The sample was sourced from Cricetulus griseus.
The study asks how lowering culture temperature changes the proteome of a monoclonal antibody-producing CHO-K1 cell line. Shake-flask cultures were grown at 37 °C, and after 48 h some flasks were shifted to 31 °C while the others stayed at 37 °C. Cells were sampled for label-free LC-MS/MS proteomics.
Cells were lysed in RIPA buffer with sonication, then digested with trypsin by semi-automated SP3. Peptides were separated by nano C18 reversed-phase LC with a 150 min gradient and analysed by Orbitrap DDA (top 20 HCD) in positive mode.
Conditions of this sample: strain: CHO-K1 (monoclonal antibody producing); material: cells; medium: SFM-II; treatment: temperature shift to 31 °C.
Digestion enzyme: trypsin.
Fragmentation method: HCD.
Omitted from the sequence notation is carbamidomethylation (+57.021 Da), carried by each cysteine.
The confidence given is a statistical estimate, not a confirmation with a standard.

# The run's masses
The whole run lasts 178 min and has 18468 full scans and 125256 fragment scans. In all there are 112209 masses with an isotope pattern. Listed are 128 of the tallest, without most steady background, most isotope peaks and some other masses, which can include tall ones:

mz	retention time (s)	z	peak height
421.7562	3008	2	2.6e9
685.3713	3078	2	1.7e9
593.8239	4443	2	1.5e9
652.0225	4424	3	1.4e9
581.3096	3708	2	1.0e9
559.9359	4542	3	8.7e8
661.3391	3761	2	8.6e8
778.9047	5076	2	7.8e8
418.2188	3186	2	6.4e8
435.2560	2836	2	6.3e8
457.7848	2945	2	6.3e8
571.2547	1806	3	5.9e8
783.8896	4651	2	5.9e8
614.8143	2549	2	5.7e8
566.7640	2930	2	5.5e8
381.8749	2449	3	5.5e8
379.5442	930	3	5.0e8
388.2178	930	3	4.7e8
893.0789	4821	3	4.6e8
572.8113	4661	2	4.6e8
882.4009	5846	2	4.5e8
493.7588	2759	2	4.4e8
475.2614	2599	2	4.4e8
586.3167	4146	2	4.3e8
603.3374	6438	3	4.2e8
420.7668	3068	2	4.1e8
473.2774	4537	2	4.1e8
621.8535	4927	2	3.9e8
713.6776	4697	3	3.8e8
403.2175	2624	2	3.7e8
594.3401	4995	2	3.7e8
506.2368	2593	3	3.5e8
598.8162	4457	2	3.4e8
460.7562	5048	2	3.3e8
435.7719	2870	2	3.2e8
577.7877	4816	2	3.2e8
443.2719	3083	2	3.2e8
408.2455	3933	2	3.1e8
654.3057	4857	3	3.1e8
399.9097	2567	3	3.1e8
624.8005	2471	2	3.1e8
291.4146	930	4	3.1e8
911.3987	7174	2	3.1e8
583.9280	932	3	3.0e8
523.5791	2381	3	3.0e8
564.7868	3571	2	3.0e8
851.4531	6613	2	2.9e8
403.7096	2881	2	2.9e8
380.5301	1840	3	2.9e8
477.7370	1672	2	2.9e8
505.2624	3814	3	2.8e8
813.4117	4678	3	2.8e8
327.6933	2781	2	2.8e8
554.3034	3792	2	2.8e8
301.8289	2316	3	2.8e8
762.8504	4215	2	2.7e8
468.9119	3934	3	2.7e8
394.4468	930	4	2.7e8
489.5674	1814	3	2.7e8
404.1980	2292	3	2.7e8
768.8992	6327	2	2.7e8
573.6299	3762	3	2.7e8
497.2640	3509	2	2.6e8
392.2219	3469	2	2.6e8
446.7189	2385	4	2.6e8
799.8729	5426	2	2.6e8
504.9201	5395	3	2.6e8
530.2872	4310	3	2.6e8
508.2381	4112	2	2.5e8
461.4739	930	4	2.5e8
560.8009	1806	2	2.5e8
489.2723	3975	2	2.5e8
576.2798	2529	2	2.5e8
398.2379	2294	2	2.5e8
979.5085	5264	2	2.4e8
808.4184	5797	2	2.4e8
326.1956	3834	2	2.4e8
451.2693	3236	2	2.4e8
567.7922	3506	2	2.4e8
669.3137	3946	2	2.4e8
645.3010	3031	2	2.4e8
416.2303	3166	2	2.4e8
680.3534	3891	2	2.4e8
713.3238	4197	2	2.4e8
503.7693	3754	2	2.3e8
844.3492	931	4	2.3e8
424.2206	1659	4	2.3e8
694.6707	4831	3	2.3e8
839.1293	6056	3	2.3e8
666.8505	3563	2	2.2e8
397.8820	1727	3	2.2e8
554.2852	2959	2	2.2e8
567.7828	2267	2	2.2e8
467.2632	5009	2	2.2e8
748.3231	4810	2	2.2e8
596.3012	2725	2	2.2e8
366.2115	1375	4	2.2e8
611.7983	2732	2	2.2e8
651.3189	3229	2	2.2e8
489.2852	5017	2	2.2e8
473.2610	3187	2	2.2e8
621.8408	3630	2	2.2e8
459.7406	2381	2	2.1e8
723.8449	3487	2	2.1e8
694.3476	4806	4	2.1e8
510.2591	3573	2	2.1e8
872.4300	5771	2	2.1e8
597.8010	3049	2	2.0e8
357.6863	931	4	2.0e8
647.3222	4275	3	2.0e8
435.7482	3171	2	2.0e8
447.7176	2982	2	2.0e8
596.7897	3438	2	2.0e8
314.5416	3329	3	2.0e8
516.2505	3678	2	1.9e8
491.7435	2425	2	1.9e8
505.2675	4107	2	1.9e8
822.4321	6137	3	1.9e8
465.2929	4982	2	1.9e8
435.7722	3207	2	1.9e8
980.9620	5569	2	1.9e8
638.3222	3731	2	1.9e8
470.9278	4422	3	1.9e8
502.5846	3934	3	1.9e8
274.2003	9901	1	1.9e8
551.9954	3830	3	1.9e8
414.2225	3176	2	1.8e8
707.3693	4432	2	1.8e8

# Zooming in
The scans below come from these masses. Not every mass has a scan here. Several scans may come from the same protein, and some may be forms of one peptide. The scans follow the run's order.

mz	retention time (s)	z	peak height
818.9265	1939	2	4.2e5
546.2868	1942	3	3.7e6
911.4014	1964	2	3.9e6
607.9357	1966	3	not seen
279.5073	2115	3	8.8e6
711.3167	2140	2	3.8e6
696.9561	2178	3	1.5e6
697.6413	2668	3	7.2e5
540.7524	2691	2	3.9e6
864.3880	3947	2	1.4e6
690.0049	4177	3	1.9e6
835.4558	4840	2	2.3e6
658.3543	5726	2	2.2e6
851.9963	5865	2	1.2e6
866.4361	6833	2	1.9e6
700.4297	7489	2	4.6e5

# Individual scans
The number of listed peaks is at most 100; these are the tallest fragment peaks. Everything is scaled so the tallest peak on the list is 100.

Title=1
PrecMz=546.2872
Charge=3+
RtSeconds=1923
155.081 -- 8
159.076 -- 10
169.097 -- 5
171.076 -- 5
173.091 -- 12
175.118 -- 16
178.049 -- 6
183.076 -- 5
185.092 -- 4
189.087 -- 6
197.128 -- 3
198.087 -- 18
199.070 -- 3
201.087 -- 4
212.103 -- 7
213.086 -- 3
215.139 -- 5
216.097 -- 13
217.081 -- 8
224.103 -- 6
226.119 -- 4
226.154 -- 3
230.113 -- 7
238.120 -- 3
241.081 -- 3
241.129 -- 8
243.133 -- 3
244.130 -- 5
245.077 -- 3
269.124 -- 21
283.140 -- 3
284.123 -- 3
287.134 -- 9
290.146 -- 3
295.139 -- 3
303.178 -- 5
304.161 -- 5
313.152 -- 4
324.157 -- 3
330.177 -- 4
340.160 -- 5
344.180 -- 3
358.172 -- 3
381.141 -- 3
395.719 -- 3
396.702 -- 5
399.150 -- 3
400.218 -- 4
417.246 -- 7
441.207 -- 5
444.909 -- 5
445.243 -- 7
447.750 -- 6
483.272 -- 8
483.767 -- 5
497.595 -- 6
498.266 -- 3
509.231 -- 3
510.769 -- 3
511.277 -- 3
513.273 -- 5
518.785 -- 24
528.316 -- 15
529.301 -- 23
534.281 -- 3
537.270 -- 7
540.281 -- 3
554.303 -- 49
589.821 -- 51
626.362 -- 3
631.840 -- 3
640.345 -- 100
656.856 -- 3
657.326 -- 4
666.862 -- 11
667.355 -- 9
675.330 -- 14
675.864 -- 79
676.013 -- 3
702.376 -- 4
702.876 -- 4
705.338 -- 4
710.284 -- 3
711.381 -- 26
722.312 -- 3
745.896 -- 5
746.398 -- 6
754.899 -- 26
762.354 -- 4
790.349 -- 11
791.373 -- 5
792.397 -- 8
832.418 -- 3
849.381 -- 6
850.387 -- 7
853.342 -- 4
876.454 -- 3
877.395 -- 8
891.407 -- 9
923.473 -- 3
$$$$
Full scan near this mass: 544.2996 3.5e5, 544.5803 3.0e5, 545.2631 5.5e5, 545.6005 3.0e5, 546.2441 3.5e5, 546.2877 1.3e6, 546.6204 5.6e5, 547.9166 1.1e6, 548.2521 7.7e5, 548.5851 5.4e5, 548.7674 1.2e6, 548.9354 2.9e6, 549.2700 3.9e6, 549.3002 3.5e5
What each peak is: 175.118 y1; 554.303 y5; 447.750 y8 2+; 518.785 y10 2+; 589.821 y12 2+; 640.345 y13 2+; 675.864 y14 2+; 711.381 y15 2+; 754.899 y16 2+; 216.097 b3; 287.134 b4; 358.172 b5; 395.719 y7-NH3 2+; 666.862 y14-H2O 2+; 667.355 y14-NH3 2+; 702.376 y15-H2O 2+; 702.876 y15-NH3 2+; 745.896 y16-H2O 2+; 198.087 b3-H2O; 269.124 b4-H2O; 340.160 b5-H2O; 441.207 b6-H2O; 330.177 a5; 540.281 parent-H2O 3+; 155.081 AT-H2O internal; 159.076 AS internal; 173.091 AT internal; 185.092 SP internal; 212.103 ASA-H2O internal; 226.119 PQ internal; 230.113 ASA internal; 244.130 AAT internal; 283.140 PQG internal; 746.398 y16-H2O 2+ iso1
Putative peptide: GASAATAAAASPRPPQGR [99%]

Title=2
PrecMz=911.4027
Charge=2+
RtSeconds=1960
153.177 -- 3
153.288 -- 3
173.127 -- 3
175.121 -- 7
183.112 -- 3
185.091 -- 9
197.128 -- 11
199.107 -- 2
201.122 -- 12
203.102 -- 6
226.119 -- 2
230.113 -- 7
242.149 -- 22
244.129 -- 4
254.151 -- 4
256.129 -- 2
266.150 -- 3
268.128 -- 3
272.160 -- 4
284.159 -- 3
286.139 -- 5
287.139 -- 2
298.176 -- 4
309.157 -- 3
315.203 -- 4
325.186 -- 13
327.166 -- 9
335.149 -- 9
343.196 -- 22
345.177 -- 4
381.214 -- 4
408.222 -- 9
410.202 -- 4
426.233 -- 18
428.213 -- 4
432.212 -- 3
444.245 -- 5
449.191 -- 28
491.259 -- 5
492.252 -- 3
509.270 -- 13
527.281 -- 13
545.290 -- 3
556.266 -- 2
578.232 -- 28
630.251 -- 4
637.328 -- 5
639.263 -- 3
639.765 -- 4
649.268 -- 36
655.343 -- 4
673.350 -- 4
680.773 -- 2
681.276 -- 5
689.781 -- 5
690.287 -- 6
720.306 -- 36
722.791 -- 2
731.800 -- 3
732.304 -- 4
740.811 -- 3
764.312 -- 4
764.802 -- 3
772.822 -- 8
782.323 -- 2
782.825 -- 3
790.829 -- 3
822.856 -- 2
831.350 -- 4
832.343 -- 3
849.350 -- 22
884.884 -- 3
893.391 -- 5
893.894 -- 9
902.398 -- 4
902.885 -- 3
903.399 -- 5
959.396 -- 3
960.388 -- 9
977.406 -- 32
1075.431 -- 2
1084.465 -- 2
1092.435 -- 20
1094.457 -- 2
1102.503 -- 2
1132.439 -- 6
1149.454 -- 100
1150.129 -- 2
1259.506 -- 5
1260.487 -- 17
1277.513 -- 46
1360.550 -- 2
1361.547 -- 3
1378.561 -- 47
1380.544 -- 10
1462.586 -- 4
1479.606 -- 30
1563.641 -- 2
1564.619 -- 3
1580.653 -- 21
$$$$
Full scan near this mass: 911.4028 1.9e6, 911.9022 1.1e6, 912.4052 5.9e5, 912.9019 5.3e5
What each peak is: 175.121 y1; 335.149 y2; 449.191 y3; 578.232 y4; 649.268 y5; 720.306 y6; 849.350 y7; 977.406 y8; 1092.435 y9; 1149.454 y10; 1277.513 y11; 639.263 y11 2+; 1378.561 y12; 689.781 y12 2+; 1479.606 y13; 1580.653 y14; 790.829 y14 2+; 242.149 b3; 343.196 b4; 444.245 b5; 545.290 b6; 673.350 b7; 1102.503 b11; 959.396 y8-H2O; 960.388 y8-NH3; 1132.439 y10-NH3; 1259.506 y11-H2O; 1260.487 y11-NH3; 630.251 y11-H2O 2+; 1360.550 y12-H2O; 1361.547 y12-NH3; 680.773 y12-H2O 2+; 681.276 y12-NH3 2+; 1462.586 y13-NH3; 731.800 y13-NH3 2+; 1563.641 y14-NH3; 782.323 y14-NH3 2+; 325.186 b4-H2O; 426.233 b5-H2O; 527.281 b6-H2O; 655.343 b7-H2O; 315.203 a4; 902.398 parent-H2O 2+; 902.885 parent-NH3 2+; 173.127 VT-CO internal; 183.112 VT-H2O internal; 185.091 TT-H2O internal; 201.122 VT internal; 203.102 TT internal; 230.113 TQ internal; 254.151 AVT-H2O internal; 272.160 AVT internal; 639.765 y11 2+ iso1; 690.287 y12 2+ iso1; 732.304 y13-NH3 2+ iso1; 782.825 y14-NH3 2+ iso1
Putative peptide: AAVTTTQGDQEAAENCR [99%]

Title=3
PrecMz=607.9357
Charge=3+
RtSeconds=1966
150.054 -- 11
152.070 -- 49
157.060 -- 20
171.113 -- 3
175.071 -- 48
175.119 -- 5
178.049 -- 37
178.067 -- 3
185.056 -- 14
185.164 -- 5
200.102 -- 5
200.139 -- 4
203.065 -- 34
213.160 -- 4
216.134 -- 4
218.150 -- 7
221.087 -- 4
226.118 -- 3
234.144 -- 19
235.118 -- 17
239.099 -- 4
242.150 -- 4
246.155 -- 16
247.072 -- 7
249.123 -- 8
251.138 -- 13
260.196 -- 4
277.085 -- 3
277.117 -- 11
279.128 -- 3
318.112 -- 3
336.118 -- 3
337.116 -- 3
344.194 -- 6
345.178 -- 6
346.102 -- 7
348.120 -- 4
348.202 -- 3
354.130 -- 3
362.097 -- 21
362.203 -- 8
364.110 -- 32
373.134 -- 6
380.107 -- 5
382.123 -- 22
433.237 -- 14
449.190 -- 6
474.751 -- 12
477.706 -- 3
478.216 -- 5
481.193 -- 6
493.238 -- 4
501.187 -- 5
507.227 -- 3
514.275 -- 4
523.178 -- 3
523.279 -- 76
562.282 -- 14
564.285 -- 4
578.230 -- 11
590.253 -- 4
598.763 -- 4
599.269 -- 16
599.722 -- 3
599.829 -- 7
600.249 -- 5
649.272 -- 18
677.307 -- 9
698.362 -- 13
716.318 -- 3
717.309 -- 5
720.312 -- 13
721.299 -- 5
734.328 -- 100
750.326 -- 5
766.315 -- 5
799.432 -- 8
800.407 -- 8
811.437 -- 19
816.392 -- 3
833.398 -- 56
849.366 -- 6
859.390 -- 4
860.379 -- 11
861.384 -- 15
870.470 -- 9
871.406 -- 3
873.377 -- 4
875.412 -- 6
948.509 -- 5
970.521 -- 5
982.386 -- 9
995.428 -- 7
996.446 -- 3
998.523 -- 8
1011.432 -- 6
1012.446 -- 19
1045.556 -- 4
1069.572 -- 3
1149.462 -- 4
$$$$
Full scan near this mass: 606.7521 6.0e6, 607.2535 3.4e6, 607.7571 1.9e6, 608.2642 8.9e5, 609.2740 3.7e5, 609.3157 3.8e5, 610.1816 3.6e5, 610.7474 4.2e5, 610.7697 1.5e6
The same neutral mass as scan 2, at another charge and at about the same time. Recurring here: that scan's b3, y1, y3, y4, y5, y6, y7 and y10.
What each peak is: 175.119 y1; 449.190 y3; 578.230 y4; 649.272 y5; 720.312 y6; 849.366 y7; 1149.462 y10; 242.150 b3
Putative peptide: AAVTTTQGDQEAAENCR [90%]
Probable second peptide in the scan: ASREEILAQAK, charge 2, m/z 608.34; its peaks: 218.150 y2; 799.432 b7; 870.470 b8; 998.523 b9; 1069.572 b10

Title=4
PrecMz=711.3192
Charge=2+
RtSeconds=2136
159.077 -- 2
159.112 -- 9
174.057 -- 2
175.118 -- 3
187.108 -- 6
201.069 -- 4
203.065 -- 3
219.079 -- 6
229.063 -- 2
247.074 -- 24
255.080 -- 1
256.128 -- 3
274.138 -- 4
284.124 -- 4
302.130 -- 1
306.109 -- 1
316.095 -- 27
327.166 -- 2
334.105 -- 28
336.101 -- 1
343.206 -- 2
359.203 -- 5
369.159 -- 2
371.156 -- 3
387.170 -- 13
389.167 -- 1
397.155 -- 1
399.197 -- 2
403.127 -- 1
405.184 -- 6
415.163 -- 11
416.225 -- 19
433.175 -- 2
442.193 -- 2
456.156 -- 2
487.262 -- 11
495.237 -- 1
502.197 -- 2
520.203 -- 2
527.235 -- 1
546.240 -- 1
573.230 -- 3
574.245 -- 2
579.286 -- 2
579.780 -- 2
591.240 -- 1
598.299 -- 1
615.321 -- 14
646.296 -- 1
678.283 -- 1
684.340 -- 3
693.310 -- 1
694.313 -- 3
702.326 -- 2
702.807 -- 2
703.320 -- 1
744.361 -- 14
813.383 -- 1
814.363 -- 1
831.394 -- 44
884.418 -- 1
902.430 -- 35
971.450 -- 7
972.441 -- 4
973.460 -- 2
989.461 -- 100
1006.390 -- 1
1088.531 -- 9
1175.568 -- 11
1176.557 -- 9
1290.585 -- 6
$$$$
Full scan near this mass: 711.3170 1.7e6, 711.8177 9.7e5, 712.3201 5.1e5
What each peak is: 175.118 y1; 359.203 y3; 416.225 y4; 487.262 y5; 615.321 y6; 744.361 y7; 831.394 y8; 902.430 y9; 989.461 y10; 495.237 y10 2+; 1088.531 y11; 1175.568 y12; 1290.585 y13; 247.074 b2; 334.105 b3; 433.175 b4; 520.203 b5; 591.240 b6; 399.197 y4-NH3; 598.299 y6-NH3; 813.383 y8-H2O; 814.363 y8-NH3; 884.418 y9-H2O; 971.450 y10-H2O; 972.441 y10-NH3; 579.286 y12-H2O 2+; 229.063 b2-H2O; 316.095 b3-H2O; 415.163 b4-H2O; 502.197 b5-H2O; 573.230 b6-H2O; 219.079 a2; 306.109 a3; 702.807 parent-NH3 2+; 159.077 SA internal; 159.112 SV-CO internal; 187.108 SV internal; 203.065 DS internal; 256.128 SVS-H2O internal; 274.138 SVS internal; 389.167 DSVS internal
Putative peptide: MDSVSASEQAGPSR [99%]

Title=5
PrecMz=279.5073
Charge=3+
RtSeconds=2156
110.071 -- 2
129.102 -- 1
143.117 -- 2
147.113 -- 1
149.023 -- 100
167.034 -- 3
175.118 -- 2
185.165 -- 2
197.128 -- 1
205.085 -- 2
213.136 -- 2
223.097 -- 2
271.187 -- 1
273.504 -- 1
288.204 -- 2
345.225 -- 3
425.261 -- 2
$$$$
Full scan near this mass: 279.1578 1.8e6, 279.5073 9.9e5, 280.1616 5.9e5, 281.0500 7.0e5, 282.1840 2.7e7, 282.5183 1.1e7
What each peak is: 175.118 y1; 288.204 y2; 425.261 y3; 213.136 y3 2+; 273.504 parent-H2O 3+; 110.071 Imm-H
Putative peptide: QLAVHLR [90%]

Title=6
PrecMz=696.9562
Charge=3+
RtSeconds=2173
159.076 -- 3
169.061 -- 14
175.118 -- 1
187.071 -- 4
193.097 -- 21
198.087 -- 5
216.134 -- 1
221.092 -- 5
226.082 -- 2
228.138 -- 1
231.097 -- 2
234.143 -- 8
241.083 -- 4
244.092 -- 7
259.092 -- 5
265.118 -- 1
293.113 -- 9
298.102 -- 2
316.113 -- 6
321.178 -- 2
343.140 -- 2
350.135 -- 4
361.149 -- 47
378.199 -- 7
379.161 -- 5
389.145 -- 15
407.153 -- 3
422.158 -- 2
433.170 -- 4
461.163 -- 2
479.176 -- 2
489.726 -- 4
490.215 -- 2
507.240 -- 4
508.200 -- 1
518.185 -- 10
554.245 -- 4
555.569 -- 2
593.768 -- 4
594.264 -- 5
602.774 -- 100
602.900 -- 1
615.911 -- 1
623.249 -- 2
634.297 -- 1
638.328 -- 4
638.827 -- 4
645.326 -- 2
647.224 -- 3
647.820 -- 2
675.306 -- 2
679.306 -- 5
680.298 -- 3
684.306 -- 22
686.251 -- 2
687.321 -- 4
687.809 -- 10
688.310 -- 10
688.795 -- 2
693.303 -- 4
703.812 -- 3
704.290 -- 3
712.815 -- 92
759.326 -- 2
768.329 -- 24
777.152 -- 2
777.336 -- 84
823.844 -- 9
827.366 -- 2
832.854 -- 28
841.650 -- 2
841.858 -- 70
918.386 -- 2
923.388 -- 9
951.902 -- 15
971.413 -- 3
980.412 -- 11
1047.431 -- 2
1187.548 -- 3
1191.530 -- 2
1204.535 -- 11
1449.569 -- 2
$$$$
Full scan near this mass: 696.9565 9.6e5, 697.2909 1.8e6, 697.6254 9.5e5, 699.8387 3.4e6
What each peak is: 234.143 y2; 321.178 y3; 378.199 y4; 507.240 y5; 693.303 y7; 489.726 y9 2+; 554.245 y10 2+; 1204.535 y11; 602.774 y11 2+; 684.306 y12 2+; 712.815 y13 2+; 777.336 y14 2+; 841.858 y15 2+; 923.388 y16 2+; 951.902 y17 2+; 980.412 y18 2+; 187.071 b2; 244.092 b3; 407.153 b4; 216.134 y2-H2O; 490.215 y5-NH3; 593.768 y11-H2O 2+; 594.264 y11-NH3 2+; 703.812 y13-H2O 2+; 768.329 y14-H2O 2+; 832.854 y15-H2O 2+; 971.413 y18-H2O 2+; 169.061 b2-H2O; 226.082 b3-H2O; 389.145 b4-H2O; 518.185 b5-H2O; 647.224 b6-H2O; 159.076 a2; 379.161 a4; 193.097 GY-CO internal; 221.092 GY internal; 231.097 EE-CO internal; 241.083 EE-H2O internal; 259.092 EE internal; 265.118 YE-CO internal; 293.113 YE internal; 298.102 EEG-H2O internal; 316.113 EEG internal; 350.135 GYE internal; 479.176 GYEE internal
Putative peptide: EGGYEEGYPEREGEEGSSK [99%]

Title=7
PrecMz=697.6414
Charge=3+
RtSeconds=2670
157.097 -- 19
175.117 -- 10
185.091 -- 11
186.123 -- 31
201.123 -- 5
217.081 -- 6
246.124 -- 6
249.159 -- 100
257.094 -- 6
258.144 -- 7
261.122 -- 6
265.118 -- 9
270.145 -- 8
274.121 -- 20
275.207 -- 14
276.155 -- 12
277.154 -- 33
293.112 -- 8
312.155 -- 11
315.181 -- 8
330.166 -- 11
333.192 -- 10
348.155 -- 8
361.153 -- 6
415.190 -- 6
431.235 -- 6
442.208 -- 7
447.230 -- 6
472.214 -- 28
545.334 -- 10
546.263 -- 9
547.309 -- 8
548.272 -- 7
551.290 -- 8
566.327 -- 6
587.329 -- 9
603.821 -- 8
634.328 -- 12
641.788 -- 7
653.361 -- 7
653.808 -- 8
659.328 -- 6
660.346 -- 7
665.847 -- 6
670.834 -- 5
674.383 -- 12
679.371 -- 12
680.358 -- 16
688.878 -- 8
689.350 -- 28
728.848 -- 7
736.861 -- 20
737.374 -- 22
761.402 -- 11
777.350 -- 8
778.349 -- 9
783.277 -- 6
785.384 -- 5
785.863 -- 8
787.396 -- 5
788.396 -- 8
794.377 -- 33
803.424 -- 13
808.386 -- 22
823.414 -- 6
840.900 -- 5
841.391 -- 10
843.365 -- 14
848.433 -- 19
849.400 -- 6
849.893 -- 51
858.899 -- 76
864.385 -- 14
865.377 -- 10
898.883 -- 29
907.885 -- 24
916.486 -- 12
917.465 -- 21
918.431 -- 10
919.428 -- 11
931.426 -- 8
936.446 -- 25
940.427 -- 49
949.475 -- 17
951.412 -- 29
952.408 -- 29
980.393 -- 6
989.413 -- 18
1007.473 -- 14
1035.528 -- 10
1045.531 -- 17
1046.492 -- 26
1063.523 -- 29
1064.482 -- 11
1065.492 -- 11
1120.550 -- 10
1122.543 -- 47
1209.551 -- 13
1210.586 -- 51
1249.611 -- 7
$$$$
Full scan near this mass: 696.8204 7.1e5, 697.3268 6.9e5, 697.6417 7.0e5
What each peak is: 275.207 y2; 545.334 y5; 674.383 y6; 803.424 y7; 587.329 y10 2+; 843.365 y14 2+; 907.885 y15 2+; 989.413 y16 2+; 277.154 b2; 736.861 y13-H3PO4 2+; 794.377 y14-H3PO4 2+; 858.899 y15-H3PO4 2+; 898.883 y15-H2O 2+; 940.427 y16-H3PO4 2+; 249.159 a2
Putative peptide: LYEDDS[Phospho]DKELEENGVKK [90%]

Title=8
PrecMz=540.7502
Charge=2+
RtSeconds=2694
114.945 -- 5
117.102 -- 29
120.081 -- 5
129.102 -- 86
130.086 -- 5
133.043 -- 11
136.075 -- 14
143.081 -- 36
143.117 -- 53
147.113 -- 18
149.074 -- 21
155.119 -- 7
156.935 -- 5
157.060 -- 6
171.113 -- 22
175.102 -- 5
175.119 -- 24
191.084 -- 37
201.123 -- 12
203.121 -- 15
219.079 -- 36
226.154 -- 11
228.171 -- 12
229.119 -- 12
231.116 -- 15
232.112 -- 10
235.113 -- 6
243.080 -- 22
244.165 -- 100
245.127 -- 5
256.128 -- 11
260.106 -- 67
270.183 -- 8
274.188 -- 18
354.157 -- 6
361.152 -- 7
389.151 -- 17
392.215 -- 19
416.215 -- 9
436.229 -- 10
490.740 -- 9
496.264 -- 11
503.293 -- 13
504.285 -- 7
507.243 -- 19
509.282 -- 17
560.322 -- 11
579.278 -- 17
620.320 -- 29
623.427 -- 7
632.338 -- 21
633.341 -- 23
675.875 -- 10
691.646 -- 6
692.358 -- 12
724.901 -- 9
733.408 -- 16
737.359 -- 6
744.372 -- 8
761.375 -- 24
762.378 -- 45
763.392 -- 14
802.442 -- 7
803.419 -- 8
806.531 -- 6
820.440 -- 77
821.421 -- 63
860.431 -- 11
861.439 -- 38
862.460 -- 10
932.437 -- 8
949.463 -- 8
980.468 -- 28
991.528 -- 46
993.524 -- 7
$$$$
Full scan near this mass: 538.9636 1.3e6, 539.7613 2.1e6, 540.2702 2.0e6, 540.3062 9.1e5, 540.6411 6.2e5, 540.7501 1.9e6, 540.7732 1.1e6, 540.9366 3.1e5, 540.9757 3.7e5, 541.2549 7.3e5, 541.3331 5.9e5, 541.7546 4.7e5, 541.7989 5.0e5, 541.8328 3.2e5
What each peak is: 147.113 y1; 244.165 y2; 416.215 y4; 579.278 y5; 692.358 y6; 949.463 y8; 260.106 b2; 389.151 b3; 129.102 y1-H2O; 130.086 y1-NH3; 226.154 y2-H2O; 932.437 y8-NH3; 243.080 b2-NH3; 232.112 a2; 361.152 a3; 136.075 Imm-Y
Putative peptide: MQELYGDPK [99%]
Probable second peptide in the scan: VCSLIDSGTK, charge 2, m/z 540.27; its peaks: 392.215 y4; 507.243 y5; 733.408 y7; 820.440 y8; 980.468 y9

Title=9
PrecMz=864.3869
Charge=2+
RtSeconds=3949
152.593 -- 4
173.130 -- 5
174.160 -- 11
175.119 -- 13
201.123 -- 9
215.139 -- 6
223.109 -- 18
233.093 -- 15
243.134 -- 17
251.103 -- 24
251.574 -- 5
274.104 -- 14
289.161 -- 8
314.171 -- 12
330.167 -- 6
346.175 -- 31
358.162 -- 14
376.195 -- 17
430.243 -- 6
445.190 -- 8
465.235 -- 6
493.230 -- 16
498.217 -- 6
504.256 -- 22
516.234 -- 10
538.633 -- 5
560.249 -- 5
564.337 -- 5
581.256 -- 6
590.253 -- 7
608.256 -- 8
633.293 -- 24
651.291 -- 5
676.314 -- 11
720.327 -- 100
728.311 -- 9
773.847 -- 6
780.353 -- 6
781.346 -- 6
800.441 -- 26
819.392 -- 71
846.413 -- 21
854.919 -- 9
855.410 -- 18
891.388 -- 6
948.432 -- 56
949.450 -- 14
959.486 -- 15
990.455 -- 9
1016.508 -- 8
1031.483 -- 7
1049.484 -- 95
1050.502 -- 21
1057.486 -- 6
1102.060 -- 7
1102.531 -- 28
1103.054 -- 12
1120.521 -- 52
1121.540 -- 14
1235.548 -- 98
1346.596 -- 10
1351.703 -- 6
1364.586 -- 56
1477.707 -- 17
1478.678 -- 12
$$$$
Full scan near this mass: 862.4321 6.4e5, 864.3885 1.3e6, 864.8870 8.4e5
What each peak is: 175.119 y1; 289.161 y2; 376.195 y3; 504.256 y4; 633.293 y5; 720.327 y6; 819.392 y7; 948.432 y8; 1049.484 y9; 1120.521 y10; 1235.548 y11; 1364.586 y12; 251.103 b2; 493.230 b4; 608.256 b5; 780.353 b7; 1031.483 y9-H2O; 516.234 y9-H2O 2+; 1346.596 y12-H2O; 773.847 y14-H2O 2+; 233.093 b2-H2O; 346.175 b3-H2O; 590.253 b5-H2O; 990.455 b9-H2O; 223.109 a2; 465.235 a4; 173.130 SL-CO internal; 201.123 SL internal; 215.139 LE-CO internal; 243.134 LE internal; 330.167 SLE internal; 358.162 LED internal; 445.190 SLED internal
Putative peptide: YSLEDATEVSEQSNR [99%]

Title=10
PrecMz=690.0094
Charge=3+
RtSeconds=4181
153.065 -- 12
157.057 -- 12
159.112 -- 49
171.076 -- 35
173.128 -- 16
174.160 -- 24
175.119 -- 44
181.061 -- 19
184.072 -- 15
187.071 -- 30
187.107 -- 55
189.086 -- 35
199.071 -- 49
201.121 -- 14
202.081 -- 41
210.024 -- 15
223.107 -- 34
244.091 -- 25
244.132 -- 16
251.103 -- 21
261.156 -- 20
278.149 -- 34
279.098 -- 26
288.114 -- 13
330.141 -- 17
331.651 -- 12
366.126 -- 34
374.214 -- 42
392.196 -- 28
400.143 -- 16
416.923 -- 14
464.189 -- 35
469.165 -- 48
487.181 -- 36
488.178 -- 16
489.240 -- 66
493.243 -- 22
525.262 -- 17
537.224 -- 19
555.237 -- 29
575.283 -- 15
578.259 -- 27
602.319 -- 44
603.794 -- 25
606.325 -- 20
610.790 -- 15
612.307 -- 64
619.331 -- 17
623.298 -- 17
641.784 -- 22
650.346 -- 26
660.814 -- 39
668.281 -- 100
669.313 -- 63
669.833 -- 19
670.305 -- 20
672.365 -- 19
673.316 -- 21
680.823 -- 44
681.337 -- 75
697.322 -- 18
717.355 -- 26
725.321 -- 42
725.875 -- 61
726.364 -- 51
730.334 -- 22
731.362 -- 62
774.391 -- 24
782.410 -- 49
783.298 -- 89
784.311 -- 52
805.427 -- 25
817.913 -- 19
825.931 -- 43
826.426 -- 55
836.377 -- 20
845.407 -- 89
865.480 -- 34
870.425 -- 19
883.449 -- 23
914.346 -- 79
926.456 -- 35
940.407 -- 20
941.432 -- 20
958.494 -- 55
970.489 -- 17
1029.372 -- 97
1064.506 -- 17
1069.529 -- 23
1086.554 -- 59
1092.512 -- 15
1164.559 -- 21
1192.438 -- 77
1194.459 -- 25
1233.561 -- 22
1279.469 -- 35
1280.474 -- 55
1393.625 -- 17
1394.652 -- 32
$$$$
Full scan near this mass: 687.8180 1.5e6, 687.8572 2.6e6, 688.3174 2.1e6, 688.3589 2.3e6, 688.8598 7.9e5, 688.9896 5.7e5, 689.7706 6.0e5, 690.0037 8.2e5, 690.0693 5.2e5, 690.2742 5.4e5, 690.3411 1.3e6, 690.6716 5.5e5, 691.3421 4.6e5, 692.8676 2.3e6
What each peak is: 175.119 y1; 374.214 y3; 489.240 y4; 602.319 y5; 958.494 y8; 1086.554 y9; 725.875 y12 2+; 782.410 y13 2+; 825.931 y14 2+; 926.456 y16 2+; 731.362 b7; 845.407 b8; 612.307 b11 2+; 669.313 b12 2+; 1069.529 y9-NH3; 717.355 y12-NH3 2+; 199.071 b2-H2O; 400.143 b4-H2O; 487.181 b5-H2O; 1092.512 b10-H2O; 603.794 b11-NH3 2+; 660.814 b12-NH3 2+; 725.321 b13-NH3 2+; 189.086 a2; 826.426 y14 2+ iso1
Putative peptide: ESSNSLLNHQLNEIDQAR [90%]
Probable second peptide in the scan: VSYDMDGFCER, charge 2, m/z 689.77; its peaks: 187.107 b2; 464.189 y3; 668.281 y5; 914.346 y7; 1029.372 y8; 1192.438 y9; 1279.469 y10

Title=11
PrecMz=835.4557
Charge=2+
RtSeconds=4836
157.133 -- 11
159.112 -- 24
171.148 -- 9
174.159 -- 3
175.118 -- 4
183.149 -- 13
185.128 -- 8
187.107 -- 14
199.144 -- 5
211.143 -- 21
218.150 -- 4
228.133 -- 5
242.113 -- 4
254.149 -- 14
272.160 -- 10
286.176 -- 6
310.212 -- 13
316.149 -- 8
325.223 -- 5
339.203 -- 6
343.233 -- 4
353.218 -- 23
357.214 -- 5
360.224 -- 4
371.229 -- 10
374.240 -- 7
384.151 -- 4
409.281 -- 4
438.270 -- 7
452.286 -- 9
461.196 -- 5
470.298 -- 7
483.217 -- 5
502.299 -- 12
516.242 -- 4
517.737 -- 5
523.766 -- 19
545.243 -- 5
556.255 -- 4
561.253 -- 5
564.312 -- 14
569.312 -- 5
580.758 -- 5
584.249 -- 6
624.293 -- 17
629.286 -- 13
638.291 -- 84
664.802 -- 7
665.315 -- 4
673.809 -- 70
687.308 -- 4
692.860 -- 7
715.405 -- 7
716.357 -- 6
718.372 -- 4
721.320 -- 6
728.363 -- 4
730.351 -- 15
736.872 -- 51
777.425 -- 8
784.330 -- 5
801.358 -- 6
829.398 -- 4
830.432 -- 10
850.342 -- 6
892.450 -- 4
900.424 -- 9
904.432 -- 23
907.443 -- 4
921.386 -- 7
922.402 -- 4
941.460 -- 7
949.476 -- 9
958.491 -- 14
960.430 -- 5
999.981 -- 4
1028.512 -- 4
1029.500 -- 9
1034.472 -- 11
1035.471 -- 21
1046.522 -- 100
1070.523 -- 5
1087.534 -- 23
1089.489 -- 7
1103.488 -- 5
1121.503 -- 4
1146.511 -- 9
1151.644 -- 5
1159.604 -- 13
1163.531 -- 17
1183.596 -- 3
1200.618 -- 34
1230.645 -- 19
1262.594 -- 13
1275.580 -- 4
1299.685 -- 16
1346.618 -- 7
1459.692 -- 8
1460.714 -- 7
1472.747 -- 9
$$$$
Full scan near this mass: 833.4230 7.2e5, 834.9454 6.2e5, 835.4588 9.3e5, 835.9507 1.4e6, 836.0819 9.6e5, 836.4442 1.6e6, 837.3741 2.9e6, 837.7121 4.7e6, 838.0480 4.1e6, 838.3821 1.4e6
What each peak is: 374.240 y3; 502.299 y4; 715.405 y6; 830.432 y7; 958.491 y8; 1087.534 y9; 1200.618 y10; 1299.685 y11; 185.128 b2; 272.160 b3; 371.229 b4; 470.298 b5; 357.214 y3-NH3; 941.460 y8-NH3; 1183.596 y10-NH3; 254.149 b3-H2O; 353.218 b4-H2O; 452.286 b5-H2O; 157.133 a2; 343.233 a4; 286.176 SVV internal
Putative peptide: ALSVVLEQDNVQNLK [99%]

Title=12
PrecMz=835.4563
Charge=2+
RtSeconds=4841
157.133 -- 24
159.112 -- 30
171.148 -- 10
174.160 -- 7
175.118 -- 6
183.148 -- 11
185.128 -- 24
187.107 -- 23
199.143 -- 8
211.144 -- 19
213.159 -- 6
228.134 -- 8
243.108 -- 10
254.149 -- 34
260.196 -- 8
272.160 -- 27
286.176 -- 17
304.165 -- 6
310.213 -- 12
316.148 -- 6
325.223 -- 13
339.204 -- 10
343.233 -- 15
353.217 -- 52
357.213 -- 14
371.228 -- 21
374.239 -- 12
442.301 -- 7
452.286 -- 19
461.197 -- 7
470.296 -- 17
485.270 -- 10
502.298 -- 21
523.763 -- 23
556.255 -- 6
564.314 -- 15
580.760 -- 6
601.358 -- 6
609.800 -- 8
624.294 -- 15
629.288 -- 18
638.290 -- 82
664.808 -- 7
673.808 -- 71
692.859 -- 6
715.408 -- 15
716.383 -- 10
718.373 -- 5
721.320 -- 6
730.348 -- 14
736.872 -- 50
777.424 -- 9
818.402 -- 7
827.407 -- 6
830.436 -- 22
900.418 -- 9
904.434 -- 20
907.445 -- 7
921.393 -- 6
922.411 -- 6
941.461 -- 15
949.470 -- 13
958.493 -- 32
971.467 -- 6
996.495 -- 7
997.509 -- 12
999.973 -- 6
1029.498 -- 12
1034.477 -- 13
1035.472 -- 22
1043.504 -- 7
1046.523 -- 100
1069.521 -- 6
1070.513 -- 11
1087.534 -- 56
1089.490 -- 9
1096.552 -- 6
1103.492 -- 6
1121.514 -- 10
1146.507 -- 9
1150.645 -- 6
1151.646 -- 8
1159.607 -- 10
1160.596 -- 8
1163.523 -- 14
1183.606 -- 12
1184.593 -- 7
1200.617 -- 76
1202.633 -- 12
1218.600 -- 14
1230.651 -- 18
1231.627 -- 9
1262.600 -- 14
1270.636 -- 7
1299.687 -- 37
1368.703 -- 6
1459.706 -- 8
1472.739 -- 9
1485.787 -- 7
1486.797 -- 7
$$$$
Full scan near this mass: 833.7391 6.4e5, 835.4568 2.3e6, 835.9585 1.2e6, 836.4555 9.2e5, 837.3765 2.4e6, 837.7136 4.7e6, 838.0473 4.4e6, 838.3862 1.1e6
The same precursor as scan 11 and at about the same time. Recurring here: scan 11's y3, y4, y6, y7, y8, y9, y10 and y11.
What each peak is: 260.196 y2; 374.239 y3; 502.298 y4; 715.408 y6; 830.436 y7; 958.493 y8; 1087.534 y9; 1200.617 y10; 1299.687 y11; 1485.787 y13; 185.128 b2; 272.160 b3; 371.228 b4; 470.296 b5; 357.213 y3-NH3; 485.270 y4-NH3; 941.461 y8-NH3; 1069.521 y9-H2O; 1070.513 y9-NH3; 254.149 b3-H2O; 353.217 b4-H2O; 452.286 b5-H2O; 157.133 a2; 343.233 a4; 442.301 a5; 286.176 SVV internal; 1486.797 y13 iso1
Putative peptide: ALSVVLEQDNVQNLK [99%]

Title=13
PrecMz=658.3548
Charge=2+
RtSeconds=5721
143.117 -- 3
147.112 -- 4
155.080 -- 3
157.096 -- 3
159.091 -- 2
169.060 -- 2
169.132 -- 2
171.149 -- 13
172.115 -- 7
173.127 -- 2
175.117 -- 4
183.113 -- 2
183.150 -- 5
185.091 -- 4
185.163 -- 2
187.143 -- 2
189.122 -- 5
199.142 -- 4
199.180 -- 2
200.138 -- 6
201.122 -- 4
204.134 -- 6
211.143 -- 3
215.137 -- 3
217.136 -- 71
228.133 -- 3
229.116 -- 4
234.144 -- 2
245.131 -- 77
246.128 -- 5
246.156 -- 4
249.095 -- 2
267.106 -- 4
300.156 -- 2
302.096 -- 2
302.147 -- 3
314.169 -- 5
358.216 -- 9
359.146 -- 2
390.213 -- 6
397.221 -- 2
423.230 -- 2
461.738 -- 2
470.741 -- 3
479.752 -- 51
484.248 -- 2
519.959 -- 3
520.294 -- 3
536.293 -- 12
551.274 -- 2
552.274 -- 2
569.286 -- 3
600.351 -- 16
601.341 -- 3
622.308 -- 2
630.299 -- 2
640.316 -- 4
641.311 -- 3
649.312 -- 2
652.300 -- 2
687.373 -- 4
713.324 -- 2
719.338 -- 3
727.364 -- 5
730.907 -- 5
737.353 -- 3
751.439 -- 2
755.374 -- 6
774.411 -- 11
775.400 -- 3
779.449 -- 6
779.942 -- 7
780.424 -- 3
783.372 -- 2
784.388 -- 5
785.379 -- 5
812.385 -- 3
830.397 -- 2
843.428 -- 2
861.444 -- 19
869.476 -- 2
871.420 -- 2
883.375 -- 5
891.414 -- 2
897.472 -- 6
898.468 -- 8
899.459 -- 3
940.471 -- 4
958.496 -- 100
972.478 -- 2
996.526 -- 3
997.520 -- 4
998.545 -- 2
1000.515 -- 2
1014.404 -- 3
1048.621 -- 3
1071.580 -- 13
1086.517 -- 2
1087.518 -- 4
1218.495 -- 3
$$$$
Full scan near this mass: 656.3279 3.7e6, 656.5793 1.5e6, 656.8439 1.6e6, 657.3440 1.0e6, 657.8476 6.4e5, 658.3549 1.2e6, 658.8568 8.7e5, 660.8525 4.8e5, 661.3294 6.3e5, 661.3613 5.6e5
What each peak is: 147.112 y1; 204.134 y2; 390.213 y3; 600.351 y5; 774.411 y7; 861.444 y8; 958.496 y9; 479.752 y9 2+; 1071.580 y10; 536.293 y10 2+; 245.131 b2; 358.216 b3; 843.428 y8-H2O; 217.136 a2; 157.096 PS-CO internal; 183.150 LP-CO internal; 185.091 PS internal; 211.143 LP internal; 397.221 PLW internal; 159.091 Imm-W
Putative peptide: MLLPSSSPLWGK [99%]

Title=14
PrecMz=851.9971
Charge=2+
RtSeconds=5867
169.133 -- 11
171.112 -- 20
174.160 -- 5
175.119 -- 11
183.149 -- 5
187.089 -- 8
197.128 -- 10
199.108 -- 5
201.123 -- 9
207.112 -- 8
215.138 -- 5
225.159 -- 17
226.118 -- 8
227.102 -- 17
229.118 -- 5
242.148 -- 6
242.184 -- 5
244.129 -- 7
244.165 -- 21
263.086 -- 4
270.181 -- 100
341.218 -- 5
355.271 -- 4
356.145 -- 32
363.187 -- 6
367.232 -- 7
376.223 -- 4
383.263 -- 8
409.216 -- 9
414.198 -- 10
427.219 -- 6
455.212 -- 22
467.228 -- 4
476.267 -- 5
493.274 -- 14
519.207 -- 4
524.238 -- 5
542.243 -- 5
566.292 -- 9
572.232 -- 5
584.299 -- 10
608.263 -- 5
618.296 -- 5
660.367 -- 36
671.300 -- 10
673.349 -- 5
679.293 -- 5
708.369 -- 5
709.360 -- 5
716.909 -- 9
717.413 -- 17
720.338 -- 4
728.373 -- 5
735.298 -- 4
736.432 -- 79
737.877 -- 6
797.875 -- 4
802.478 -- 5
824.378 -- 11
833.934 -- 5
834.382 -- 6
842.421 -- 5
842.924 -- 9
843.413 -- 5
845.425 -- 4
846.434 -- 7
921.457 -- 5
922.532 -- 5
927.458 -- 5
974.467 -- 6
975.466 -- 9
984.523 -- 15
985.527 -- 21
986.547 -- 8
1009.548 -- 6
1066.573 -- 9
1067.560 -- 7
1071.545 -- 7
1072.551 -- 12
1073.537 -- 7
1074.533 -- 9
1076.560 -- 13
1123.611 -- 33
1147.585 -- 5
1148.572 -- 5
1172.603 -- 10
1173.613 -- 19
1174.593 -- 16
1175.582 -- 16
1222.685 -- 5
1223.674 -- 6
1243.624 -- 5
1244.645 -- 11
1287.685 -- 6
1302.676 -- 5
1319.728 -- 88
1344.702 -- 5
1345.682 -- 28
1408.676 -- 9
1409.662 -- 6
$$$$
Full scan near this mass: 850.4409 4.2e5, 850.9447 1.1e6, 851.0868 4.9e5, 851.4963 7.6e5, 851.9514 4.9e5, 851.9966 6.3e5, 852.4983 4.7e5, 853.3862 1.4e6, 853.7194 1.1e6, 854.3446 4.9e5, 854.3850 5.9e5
What each peak is: 244.165 y2; 736.432 y7; 922.532 y9; 1123.611 y12; 1222.685 y13; 1319.728 y14; 660.367 y14 2+; 716.909 y15 2+; 171.112 b2; 270.181 b3; 383.263 b4; 242.184 a3; 355.271 a4; 367.232 LPVG internal; 493.274 PGPLQ internal; 717.413 y15 2+ iso1
Putative peptide: GLVLPVGGSSVPGPLQPK picked at isotope +1 [99%]

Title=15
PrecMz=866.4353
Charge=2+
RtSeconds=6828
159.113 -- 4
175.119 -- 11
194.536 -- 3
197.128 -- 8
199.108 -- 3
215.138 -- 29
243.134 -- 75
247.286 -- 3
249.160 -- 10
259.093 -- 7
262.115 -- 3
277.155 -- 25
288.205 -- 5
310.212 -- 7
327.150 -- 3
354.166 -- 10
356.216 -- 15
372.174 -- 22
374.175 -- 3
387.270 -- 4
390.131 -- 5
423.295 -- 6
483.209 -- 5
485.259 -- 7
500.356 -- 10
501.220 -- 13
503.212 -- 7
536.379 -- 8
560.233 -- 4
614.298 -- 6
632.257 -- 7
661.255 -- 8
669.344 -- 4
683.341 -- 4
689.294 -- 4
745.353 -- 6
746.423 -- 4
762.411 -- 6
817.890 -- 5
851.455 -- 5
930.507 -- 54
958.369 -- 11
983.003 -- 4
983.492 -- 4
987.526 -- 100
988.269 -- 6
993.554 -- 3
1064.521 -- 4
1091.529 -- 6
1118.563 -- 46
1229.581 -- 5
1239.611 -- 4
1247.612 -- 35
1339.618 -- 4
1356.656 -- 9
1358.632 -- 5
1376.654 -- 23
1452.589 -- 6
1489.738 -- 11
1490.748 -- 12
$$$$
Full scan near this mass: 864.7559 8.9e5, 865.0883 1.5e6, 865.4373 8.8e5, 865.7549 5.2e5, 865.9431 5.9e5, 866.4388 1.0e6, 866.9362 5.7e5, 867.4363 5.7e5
What each peak is: 175.119 y1; 288.205 y2; 387.270 y3; 500.356 y4; 746.423 y6; 930.507 y8; 987.526 y9; 1118.563 y10; 1247.612 y11; 1376.654 y12; 1489.738 y13; 243.134 b2; 356.216 b3; 485.259 b4; 614.298 b5; 1358.632 y12-H2O; 215.138 a2; 259.093 EE internal; 354.166 ELE-H2O internal; 372.174 ELE internal; 390.131 EEM internal; 501.220 ELEE internal; 1490.748 y13 iso1
Putative peptide: IELEEMGPSMDLVLR [99%]

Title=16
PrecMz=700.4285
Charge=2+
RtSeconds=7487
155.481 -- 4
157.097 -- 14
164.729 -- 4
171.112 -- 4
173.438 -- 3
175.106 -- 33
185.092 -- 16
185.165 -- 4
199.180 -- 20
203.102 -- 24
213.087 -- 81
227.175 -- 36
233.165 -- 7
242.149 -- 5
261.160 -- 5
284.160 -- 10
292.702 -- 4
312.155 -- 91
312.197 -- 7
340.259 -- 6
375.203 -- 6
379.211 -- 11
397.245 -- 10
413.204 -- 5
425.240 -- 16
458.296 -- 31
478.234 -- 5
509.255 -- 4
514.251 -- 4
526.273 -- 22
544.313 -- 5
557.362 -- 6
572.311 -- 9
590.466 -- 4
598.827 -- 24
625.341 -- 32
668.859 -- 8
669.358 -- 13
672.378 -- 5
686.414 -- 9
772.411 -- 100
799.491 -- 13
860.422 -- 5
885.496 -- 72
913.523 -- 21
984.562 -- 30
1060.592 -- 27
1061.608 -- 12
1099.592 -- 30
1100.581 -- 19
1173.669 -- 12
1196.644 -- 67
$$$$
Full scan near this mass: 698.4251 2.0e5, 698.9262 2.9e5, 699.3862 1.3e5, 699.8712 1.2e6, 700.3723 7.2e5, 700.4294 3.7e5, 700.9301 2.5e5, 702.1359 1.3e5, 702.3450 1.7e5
What each peak is: 458.296 y4; 557.362 y5; 686.414 y6; 799.491 y7; 913.523 y8; 1060.592 y9; 1173.669 y10; 227.175 b2; 340.259 b3; 199.180 a2
Putative peptide: ILIFNIEVPITK [99%]
Probable second peptide in the scan: TTPDVIFVFGFR, charge 2, m/z 699.87; its peaks: 203.102 b2; 514.251 b5; 526.273 y4; 625.341 y5; 772.411 y6; 885.496 y7; 984.562 y8; 1099.592 y9; 1196.644 y10

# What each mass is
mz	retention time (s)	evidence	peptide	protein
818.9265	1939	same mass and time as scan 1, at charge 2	GASAATAAAASPRPPQGR	DPM1
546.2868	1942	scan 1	GASAATAAAASPRPPQGR	DPM1
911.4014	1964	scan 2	AAVTTTQGDQEAAENCR	Noc2l
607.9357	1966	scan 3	AAVTTTQGDQEAAENCR	Noc2l
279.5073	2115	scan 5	QLAVHLR	Noc2l
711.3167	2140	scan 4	MDSVSASEQAGPSR	Htatsf1
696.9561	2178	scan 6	EGGYEEGYPEREGEEGSSK	Htatsf1
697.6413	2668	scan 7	LYEDDS[Phospho]DKELEENGVKK	Htatsf1
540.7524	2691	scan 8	MQELYGDPK	Htatsf1
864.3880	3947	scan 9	YSLEDATEVSEQSNR	Tssc4
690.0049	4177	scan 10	ESSNSLLNHQLNEIDQAR	Hbs1l
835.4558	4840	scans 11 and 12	ALSVVLEQDNVQNLK	Hbs1l
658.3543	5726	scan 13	MLLPSSSPLWGK	Noc2l
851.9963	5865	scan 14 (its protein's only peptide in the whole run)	GLVLPVGGSSVPGPLQPK picked at isotope +1	Med25 (rests on one peptide)
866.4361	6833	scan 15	IELEEMGPSMDLVLR	Rpf2
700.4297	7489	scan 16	ILIFNIEVPITK	Hbs1l

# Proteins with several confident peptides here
- Scans 2, 3, 5 and 13: 3 peptides of NOC2 like nucleolar associated transcriptional repressor (Noc2l, G3IJ36). These scans cover residues 180-196, 235-246 and 384-390 of its 748 residues.
- Scans 4, 6, 7 and 8: 4 peptides of 17S U2 SnRNP complex component HTATSF1 (Htatsf1, A0A9J7K1F7). These scans cover residues 18-26, 386-399, 452-470 and 580-596 of its 788 residues.
- Scans 10, 11, 12 and 16: 3 peptides of HBS1-like protein (Hbs1l, A0A8C2N341). These scans cover residues 59-76, 111-125 and 583-594 of its 682 residues.